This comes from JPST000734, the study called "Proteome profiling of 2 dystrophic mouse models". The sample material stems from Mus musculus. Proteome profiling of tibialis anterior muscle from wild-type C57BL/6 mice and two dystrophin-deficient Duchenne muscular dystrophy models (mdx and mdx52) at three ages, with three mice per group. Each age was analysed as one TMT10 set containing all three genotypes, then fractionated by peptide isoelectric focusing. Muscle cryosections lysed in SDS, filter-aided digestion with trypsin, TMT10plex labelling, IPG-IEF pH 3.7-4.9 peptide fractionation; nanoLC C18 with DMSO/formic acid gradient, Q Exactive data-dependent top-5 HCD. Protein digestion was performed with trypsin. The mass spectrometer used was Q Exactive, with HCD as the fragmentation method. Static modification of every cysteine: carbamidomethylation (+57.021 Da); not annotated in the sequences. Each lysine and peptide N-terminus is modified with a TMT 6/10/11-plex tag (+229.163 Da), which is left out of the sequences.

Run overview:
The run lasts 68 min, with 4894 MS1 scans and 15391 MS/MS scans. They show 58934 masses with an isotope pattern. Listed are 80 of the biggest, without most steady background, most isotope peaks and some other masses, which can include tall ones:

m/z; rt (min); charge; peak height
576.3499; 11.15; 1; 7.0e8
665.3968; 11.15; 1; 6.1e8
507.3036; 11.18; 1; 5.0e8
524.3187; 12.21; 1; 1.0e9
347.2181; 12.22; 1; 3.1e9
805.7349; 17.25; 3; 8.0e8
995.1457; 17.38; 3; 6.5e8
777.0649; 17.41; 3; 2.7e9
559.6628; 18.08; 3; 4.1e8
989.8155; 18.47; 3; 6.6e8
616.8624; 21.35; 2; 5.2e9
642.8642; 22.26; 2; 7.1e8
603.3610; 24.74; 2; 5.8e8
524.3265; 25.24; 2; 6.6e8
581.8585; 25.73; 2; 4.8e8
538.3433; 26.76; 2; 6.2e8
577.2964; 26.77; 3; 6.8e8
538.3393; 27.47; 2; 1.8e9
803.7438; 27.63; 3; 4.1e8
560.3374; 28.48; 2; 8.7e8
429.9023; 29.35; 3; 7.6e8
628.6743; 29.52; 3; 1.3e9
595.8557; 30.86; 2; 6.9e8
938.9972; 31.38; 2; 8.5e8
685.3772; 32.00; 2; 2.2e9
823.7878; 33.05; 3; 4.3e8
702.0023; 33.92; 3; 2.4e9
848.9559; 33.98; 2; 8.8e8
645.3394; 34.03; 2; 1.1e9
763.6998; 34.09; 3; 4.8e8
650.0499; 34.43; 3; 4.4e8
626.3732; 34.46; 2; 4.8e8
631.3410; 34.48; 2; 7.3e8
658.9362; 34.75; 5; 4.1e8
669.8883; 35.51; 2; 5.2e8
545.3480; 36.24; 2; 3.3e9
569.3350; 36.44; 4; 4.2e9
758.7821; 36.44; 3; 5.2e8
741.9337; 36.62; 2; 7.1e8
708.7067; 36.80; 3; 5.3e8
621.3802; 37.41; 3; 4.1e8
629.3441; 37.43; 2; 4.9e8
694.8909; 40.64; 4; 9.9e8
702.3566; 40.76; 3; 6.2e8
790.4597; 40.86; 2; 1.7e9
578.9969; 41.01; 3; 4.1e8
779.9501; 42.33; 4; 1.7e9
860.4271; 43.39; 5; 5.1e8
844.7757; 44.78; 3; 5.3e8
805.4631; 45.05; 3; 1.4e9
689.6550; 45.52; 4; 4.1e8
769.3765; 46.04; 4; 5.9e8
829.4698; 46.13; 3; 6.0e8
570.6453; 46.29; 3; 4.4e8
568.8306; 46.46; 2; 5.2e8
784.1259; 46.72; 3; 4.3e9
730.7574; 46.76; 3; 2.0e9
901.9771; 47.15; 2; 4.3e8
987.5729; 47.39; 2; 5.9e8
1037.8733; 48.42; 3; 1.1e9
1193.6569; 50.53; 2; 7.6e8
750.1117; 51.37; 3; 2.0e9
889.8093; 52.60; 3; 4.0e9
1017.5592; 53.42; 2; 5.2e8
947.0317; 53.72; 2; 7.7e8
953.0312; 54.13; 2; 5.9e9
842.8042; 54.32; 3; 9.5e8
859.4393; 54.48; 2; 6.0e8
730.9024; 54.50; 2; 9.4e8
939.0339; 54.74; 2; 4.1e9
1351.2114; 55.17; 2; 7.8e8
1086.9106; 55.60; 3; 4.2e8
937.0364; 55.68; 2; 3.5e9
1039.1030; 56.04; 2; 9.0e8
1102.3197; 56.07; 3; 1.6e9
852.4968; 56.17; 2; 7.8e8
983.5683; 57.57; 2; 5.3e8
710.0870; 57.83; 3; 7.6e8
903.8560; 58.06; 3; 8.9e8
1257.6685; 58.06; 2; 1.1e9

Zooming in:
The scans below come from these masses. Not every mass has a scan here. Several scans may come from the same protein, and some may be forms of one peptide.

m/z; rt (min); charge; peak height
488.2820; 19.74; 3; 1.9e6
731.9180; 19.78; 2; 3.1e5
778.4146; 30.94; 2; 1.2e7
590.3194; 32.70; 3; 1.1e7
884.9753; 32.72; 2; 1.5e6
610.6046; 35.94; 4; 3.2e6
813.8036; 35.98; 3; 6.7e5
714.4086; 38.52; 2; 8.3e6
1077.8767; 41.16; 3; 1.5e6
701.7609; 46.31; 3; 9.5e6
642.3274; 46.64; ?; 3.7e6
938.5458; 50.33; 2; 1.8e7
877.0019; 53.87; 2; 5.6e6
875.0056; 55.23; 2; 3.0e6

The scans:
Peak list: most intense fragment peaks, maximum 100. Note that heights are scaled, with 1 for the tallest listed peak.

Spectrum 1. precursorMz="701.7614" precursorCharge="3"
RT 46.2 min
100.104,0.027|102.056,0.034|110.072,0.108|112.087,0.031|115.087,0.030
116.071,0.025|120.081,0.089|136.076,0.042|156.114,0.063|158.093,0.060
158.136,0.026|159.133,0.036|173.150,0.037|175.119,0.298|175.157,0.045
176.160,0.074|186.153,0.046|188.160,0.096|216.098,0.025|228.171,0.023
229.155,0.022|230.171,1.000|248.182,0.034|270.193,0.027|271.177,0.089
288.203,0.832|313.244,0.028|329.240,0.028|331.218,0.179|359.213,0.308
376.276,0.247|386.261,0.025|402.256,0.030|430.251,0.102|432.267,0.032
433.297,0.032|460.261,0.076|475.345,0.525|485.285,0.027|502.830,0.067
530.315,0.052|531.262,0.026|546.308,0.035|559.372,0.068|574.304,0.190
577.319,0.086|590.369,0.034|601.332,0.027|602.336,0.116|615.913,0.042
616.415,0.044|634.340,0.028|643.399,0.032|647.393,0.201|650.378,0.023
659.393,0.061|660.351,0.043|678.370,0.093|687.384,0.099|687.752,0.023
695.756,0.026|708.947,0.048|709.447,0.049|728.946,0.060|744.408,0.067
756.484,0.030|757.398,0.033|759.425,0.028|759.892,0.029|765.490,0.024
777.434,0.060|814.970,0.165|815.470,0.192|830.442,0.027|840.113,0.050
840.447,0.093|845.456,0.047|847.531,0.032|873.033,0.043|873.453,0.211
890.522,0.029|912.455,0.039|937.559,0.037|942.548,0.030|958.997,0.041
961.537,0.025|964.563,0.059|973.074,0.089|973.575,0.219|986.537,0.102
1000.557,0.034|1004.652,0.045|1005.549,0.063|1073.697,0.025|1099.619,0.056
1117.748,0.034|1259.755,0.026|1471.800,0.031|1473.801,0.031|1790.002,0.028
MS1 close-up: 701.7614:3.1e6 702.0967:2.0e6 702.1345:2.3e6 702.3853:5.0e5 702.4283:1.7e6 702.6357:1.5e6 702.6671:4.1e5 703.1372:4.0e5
Assigned peaks: y1 376.276, y2 475.345, y3 590.369, y4 647.393, y5 1004.652, y5^2+ 502.830, y6^2+ 559.372, y7^2+ 615.913, y9^2+ 708.947, y10^2+ 765.490, y12^2+ 873.033, b1 359.213, b2 460.261, b3 574.304, b4 687.384, b5 744.408, b6 873.453, b7 986.537, b8 1099.619, b9^2+ 728.946, b11^2+ 814.970, y10-H2O^2+ 756.484, a1 331.218, a2 432.267, a3 546.308, a4 659.393, a6 845.456, precursor-H2O^3+ 695.756, internal KGD 530.315, internal IKGD 643.399, imm E 102.056, whole tag 230.171, y7^2+ iso1 616.415, y9^2+ iso1 709.447, b11^2+ iso1 815.470
First choice: ETNLGEIIKGDVK
Posterior probability: 0.99
Alternatives: -
Source protein: Xin actin-binding repeat-containing protein 2 (Xirp2, Q4U4S6)

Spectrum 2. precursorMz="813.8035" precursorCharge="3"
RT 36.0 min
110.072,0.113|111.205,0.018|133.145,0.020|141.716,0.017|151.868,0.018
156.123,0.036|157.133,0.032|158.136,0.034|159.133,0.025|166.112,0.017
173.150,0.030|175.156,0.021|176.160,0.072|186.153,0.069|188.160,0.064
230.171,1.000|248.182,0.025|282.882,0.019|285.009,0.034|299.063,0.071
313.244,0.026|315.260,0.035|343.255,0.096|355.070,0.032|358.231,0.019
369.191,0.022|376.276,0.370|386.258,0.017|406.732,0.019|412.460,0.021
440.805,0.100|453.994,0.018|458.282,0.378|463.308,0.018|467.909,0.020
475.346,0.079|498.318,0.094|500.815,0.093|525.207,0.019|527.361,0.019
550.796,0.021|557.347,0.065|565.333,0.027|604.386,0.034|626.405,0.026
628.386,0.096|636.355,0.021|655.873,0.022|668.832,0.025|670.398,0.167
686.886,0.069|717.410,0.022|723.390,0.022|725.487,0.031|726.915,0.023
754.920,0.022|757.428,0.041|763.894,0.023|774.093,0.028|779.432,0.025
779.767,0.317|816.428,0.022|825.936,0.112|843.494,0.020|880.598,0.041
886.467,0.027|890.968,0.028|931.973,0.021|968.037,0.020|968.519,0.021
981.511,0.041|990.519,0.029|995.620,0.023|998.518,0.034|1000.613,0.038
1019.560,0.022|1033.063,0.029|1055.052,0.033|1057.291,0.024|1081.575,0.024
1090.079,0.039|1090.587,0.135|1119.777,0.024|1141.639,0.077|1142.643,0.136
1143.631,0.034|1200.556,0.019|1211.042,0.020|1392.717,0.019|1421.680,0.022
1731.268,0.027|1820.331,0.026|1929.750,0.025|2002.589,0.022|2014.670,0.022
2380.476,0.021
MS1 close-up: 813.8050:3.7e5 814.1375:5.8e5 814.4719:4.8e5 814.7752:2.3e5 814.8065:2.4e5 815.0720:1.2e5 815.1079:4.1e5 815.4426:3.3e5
Assigned peaks: y1 376.276, y3 880.598, y3^2+ 440.805, y4 995.620, y4^2+ 498.318, y7^2+ 655.873, b1 358.231, b5 1000.613, b5^2+ 500.815, b6^2+ 565.333, y10-NH3^2+ 825.936, y12-NH3^2+ 1033.063, whole tag 230.171
First choice: QGKLDEAEDDFKK
Posterior probability: 0.95
Alternatives: -
Source protein: DnaJ homolog subfamily C member 3 (Dnajc3, Q91YW3)

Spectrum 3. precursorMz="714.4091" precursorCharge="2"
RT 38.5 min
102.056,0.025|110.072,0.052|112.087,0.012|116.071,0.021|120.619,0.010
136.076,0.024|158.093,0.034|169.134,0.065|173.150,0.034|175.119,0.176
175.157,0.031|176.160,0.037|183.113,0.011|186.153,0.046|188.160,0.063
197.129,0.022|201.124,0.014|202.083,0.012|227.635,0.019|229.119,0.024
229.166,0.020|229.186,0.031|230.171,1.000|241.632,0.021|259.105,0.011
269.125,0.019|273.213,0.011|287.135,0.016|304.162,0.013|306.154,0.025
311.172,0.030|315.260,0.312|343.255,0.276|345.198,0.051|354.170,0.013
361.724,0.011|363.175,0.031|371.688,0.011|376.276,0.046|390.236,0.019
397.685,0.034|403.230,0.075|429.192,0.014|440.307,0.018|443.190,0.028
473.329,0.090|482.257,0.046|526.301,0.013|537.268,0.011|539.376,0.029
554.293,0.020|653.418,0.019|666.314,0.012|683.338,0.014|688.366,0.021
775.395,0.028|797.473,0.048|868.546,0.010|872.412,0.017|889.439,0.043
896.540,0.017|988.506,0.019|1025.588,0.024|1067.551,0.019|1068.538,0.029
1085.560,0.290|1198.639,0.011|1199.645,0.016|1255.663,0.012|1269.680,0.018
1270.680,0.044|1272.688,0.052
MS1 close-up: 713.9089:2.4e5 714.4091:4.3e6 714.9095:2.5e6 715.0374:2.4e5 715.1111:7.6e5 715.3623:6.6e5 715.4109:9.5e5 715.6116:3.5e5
Assigned peaks: y1 175.119, y2 304.162, y3 403.230, y6 688.366, y7 775.395, y8 889.439, y9 988.506, y10 1085.560, b1 343.255, b2 440.307, b3 539.376, b4 653.418, b6 797.473, b7 896.540, b8 1025.588, y1-NH3 158.093, y2-NH3 287.135, y8-NH3 872.412, y10-H2O 1067.551, y10-NH3 1068.538, a1 315.260, a7 868.546, internal NSG 259.105, internal PVN 311.172, internal PVNSGV 554.293, imm E 102.056, imm R-NH3 112.087, whole tag 230.171
First choice: LPVNSGVEVER
Posterior probability: 0.99
Alternatives: -
Source protein: Cardiomyopathy-associated protein 5 (Cmya5, Q70KF4)

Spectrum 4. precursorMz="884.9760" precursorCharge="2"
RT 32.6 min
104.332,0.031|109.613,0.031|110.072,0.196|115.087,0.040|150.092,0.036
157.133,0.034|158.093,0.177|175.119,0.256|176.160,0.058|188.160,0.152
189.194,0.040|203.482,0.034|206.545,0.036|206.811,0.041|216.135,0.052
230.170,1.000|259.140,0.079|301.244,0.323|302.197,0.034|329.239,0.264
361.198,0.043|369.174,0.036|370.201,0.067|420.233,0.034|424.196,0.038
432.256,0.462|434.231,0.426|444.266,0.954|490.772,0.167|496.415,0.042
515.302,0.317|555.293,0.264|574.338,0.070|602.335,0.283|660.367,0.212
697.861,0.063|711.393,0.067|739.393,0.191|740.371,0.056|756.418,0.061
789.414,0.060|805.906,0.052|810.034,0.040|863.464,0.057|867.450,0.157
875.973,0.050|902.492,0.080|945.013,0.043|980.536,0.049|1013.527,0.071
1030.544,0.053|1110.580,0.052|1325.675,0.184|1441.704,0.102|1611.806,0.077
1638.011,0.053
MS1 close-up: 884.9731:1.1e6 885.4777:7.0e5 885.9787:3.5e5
Assigned peaks: y1 175.119, y4 432.256, y6 660.367, y7 789.414, y8 902.492, y9 1030.544, y12 1325.675, b1 329.239, b2 444.266, b3 515.302, b4 602.335, b5 739.393, b6 867.450, b7 980.536, b7^2+ 490.772, b8^2+ 555.293, b11^2+ 697.861, y1-NH3 158.093, y2-NH3 259.140, y9-NH3 1013.527, a1 301.244, a4 574.338, precursor-H2O^2+ 875.973, internal ASHQ 424.196, imm H 110.072, whole tag 230.170
First choice: VDASHQIEVEGVTR
Posterior probability: 0.99
Alternatives: -
Source protein: Xin actin-binding repeat-containing protein 2 (Xirp2, Q4U4S6)

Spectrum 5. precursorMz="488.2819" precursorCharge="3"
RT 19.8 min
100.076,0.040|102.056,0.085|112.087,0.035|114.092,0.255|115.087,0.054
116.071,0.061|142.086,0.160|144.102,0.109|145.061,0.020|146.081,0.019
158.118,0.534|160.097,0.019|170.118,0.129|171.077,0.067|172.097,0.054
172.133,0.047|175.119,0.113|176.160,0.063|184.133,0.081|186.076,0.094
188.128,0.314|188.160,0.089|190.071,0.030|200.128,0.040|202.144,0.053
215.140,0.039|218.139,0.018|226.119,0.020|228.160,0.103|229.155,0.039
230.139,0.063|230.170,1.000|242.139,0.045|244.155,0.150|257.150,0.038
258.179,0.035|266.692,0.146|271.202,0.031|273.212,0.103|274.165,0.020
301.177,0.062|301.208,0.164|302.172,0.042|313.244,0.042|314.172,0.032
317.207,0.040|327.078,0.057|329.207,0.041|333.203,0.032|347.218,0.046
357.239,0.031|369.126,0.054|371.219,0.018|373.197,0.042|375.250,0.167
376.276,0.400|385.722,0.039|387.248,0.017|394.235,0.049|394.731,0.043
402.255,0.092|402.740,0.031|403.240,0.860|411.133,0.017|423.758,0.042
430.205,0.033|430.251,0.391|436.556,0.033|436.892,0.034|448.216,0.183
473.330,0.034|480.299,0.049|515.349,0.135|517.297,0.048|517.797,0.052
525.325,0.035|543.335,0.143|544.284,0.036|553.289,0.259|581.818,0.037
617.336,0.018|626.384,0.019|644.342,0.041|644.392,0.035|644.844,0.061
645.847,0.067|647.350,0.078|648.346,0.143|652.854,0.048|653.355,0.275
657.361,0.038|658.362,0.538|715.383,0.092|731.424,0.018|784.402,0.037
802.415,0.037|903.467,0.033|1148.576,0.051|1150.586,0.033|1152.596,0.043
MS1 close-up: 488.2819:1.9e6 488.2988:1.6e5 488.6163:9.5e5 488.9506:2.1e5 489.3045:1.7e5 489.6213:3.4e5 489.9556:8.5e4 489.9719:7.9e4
Assigned peaks: y1 376.276, y2^2+ 266.692, y5^2+ 403.240, y7^2+ 517.297, y8^2+ 581.818, b1 301.208, b2 430.251, b3 543.335, b4 658.362, b5 715.383, b6 802.415, b8^2+ 544.284, y2-NH3 515.349, y2-NH3^2+ 258.179, y3-NH3 644.392, y4-NH3 731.424, y5-H2O^2+ 394.235, y5-NH3^2+ 394.731, y6-NH3 903.467, b3-H2O 525.325, b6-H2O 784.402, a1 273.212, a2 402.255, internal GSER 430.205, imm E 102.056, imm R-NH3 112.087, whole tag 230.170, y7^2+ iso1 517.797
First choice: AELDGSERK
Posterior probability: 0.99
Alternatives: -
Source protein: Nidogen-2 (Nid2, O88322)

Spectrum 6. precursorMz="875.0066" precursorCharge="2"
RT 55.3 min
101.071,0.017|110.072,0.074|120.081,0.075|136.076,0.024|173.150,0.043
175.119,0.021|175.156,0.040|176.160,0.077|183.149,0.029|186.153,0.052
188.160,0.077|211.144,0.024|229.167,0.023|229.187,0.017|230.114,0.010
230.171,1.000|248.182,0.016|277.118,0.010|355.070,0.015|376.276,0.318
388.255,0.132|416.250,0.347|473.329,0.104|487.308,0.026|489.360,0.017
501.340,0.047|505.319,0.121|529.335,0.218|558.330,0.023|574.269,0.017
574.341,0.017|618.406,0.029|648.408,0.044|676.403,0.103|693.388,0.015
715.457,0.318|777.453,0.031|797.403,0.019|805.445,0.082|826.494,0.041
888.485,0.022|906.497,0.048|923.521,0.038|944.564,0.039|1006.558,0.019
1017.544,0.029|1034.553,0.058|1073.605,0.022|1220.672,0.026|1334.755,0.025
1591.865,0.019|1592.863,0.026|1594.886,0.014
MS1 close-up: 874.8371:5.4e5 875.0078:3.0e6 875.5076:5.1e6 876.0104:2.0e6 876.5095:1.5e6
Assigned peaks: y1 376.276, y2 505.319, y3 618.406, y4 715.457, y6 944.564, y7 1073.605, y8 1220.672, b1 416.250, b2 529.335, b3 676.403, b4 805.445, b5 906.497, b6 1034.553, y2-H2O 487.308, y5-NH3 826.494, b5-H2O 888.485, a1 388.255, a2 501.340, a3 648.408, a4 777.453, a6 1006.558, internal PL-CO 183.149, internal PL 211.144, internal TQ 230.114, internal FE 277.118, imm Q 101.071, imm F 120.081, whole tag 230.171
First choice: WLFETQPLEK
Posterior probability: 0.99
Alternatives: -
Source protein: Xin actin-binding repeat-containing protein 2 (Xirp2, Q4U4S6)

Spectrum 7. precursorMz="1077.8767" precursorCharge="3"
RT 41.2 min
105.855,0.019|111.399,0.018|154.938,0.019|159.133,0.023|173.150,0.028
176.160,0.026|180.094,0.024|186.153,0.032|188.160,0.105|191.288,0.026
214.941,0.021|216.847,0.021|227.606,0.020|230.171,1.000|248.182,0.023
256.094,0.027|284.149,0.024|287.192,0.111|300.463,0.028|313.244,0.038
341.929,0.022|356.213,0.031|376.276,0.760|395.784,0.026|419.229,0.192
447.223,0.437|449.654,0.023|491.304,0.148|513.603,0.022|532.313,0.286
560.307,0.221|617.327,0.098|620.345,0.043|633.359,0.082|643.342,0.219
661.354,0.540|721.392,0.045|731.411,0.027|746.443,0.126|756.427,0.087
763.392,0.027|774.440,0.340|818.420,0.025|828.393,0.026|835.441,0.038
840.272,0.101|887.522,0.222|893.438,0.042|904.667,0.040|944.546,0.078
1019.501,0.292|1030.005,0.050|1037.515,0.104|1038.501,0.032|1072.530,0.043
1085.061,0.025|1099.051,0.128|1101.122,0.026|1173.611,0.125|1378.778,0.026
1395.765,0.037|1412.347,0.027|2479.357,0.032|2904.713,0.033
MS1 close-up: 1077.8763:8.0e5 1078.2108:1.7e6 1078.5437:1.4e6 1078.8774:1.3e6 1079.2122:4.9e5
Assigned peaks: y1 376.276, y2 491.304, y3 620.345, y4 721.392, y5 835.441, y6 1037.515, y10^2+ 893.438, y13^2+ 1030.005, b1 287.192, b2 447.223, b3 560.307, b4 661.354, b5 774.440, b6 887.522, b7 944.546, b10 1173.611, y6-H2O 1019.501, b4-H2O 643.342, b5-H2O 756.427, a2 419.229, a3 532.313, a4 633.359, a5 746.443, whole tag 230.171
First choice: GCITIIGGGDTATCCAKW[+15.9949]NTEDK
Posterior probability: 0.75
Alternatives: -
Source protein: Phosphoglycerate kinase 1 (Pgk1, P09411), if the peptide is right

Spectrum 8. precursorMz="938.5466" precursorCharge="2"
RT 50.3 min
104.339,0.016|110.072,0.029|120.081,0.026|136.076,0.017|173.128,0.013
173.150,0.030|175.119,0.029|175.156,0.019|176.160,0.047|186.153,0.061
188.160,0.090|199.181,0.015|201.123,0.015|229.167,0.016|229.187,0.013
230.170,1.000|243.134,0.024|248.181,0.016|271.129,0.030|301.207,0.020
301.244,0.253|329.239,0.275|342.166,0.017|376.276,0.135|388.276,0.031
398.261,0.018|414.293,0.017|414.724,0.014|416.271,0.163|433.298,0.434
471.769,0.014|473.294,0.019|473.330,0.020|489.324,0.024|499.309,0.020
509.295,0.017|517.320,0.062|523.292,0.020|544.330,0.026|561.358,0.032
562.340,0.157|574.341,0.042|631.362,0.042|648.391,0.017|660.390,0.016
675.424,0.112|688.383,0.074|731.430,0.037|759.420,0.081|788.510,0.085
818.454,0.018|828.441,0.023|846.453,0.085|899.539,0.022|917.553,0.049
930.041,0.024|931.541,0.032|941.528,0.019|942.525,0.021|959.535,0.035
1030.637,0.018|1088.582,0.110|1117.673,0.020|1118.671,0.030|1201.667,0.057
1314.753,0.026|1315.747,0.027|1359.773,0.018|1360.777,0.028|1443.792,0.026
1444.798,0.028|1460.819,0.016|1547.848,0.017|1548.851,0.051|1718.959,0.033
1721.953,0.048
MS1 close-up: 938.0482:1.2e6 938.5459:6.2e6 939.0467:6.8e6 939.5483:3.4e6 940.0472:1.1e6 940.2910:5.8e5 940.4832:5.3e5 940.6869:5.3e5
Assigned peaks: y1 376.276, y2 433.298, y3 562.340, y4 675.424, y5 788.510, y6 917.553, y7 1030.637, y8 1117.673, y12 1359.773, y13 1460.819, y14 1547.848, b1 329.239, b2 416.271, b3 517.320, b4 574.341, b5 631.362, b6 688.383, b7 759.420, b8 846.453, b9 959.535, b10 1088.582, b11 1201.667, b12 1314.753, b13 1443.792, y3-H2O 544.330, y6-H2O 899.539, b2-H2O 398.261, b3-H2O 499.309, b8-H2O 828.441, b9-H2O 941.528, a1 301.244, a2 388.276, a3 489.324, a6 660.390, a7 731.430, a8 818.454, a9 931.541, internal SL-CO 173.128, internal SL 201.123, internal LE 243.134, whole tag 230.170, b9-H2O iso1 942.525, b12 iso1 1315.747, y12 iso1 1360.777, b13 iso1 1444.798
First choice: VSTGGGASLELLEGK
Posterior probability: 0.99
Alternatives: -
Source protein: Phosphoglycerate kinase 1 (Pgk1, P09411) (or a close relative)

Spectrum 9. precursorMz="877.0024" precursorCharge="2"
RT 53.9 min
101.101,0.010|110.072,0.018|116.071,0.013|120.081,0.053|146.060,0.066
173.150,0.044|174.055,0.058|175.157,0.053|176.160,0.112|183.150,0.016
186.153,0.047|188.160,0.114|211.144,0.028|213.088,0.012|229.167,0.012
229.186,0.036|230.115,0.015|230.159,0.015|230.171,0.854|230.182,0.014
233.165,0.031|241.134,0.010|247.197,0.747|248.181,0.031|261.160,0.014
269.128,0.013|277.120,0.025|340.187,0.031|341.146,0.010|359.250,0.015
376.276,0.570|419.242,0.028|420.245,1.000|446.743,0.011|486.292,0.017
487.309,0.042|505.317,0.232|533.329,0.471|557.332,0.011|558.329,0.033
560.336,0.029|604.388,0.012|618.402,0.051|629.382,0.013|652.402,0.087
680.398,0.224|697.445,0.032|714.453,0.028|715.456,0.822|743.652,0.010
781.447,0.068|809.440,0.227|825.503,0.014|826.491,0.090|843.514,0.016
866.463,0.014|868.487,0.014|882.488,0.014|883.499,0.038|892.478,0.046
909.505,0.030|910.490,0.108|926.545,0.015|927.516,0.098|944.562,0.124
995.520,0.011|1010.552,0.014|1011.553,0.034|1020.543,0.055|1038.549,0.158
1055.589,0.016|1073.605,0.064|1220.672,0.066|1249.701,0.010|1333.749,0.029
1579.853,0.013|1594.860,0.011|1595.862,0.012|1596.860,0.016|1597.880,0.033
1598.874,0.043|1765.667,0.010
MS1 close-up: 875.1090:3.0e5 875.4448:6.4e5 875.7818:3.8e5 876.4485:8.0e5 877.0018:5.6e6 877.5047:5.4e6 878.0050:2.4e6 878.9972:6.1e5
Compared with scan 6, the neutral mass is about 3.99 Da heavier. The peaks in common include scan 6's y1, y2, y3, y4, y6, y7 and y8. Moved by the same mass: scan 6's b1 to 420.245, b2 to 533.329, b3 to 680.398, b4 to 809.440, b5 to 910.490.
Assigned peaks: y1 376.276, y2 505.317, y3 618.402, y4 715.456, y5 843.514, y6 944.562, y7 1073.605, y8 1220.672, y9 1333.749, b1 420.245, b2 533.329, b3 680.398, b4 809.440, b5 910.490, b6 1038.549, y1-NH3 359.250, y2-H2O 487.309, y4-H2O 697.445, y5-H2O 825.503, y5-NH3 826.491, y6-H2O 926.545, y7-H2O 1055.589, b5-H2O 892.478, b6-H2O 1020.543, a3 652.402, a4 781.447, a5 882.488, a6 1010.552, precursor-NH3^2+ 868.487, internal PL-CO 183.150, internal PL 211.144, internal TQ 230.115, internal LF-CO 233.165, internal LF 261.160, internal FE 277.120, internal PLE 340.187, imm F 120.081, whole tag 230.171
First choice: W[+3.9949]LFETQPLEK
Posterior probability: 0.90
Alternatives: -
Source protein: Xin actin-binding repeat-containing protein 2 (Xirp2, Q4U4S6)

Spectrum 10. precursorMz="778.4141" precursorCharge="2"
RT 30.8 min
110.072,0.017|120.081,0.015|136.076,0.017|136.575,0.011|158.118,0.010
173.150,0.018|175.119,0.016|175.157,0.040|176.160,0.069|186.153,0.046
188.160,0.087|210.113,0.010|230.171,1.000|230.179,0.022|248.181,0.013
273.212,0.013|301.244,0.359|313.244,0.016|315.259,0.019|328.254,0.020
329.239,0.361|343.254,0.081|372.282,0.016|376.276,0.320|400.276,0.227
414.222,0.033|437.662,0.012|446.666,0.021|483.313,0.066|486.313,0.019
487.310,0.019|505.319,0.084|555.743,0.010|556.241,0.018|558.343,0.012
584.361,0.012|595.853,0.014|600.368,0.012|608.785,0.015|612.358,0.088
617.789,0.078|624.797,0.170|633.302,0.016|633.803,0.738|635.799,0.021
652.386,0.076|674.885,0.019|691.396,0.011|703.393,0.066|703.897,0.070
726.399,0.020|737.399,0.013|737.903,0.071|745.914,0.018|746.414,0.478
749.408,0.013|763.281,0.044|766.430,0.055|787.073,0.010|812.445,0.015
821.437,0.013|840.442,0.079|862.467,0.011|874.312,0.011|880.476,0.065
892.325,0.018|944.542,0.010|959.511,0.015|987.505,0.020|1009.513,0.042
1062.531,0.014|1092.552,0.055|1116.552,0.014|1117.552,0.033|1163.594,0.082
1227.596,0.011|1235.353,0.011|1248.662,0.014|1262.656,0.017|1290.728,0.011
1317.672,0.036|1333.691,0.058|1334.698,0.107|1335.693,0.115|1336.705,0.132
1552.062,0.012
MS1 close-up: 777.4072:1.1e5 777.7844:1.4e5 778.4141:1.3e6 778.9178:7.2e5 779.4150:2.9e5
Assigned peaks: y1 376.276, y2 505.319, y3 652.386, y4 766.430, y5 880.476, y6 1009.513, y8 1227.596, b1 329.239, b2 400.276, y2-H2O 487.310, y4-NH3 749.408, y5-H2O 862.467, y7-CH4SO 1092.552, y8-CH4SO 1163.594, b3-CH4SO 483.313, b4-CH4SO 612.358, b5-CH4SO 726.399, b6-CH4SO 840.442, b7-CH4SO 987.505, b8-CH4SO 1116.552, a1 301.244, a2 372.282, precursor-CH4SO^2+ 746.414, imm F 120.081, whole tag 230.171
First choice: VAM[+15.9949]ENNFEK
Posterior probability: 0.99
Alternatives: -
Source protein: Xin actin-binding repeat-containing protein 2 (Xirp2, Q4U4S6)

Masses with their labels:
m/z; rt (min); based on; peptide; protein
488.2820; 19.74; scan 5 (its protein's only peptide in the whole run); AELDGSERK; Nid2 (rests on one peptide)
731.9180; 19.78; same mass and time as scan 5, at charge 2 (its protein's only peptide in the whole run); AELDGSERK; Nid2 (rests on one peptide)
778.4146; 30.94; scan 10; VAM[+15.9949]ENNFEK; Xirp2
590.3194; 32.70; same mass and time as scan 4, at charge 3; VDASHQIEVEGVTR; Xirp2
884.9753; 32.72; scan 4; VDASHQIEVEGVTR; Xirp2
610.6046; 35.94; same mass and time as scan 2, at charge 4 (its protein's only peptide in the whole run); QGKLDEAEDDFKK; Dnajc3 (rests on one peptide)
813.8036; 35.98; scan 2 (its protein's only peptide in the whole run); QGKLDEAEDDFKK; Dnajc3 (rests on one peptide)
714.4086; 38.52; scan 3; LPVNSGVEVER; Cmya5
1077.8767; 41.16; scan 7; GCITIIGGGDTATCCAKW[+15.9949]NTEDK (uncertain); Pgk1, if the peptide is right
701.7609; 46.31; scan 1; ETNLGEIIKGDVK; Xirp2
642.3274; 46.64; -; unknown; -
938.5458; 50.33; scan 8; VSTGGGASLELLEGK; Pgk1 (or a close relative)
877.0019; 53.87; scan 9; W[+3.9949]LFETQPLEK; Xirp2
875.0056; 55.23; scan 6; WLFETQPLEK; Xirp2

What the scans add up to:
- Scans 1, 4, 6, 9 and 10: 4 peptides of Xin actin-binding repeat-containing protein 2 (Xirp2, Q4U4S6). These scans cover residues 581-590, 732-745, 1070-1082 and 2739-2747 of its 3784 residues.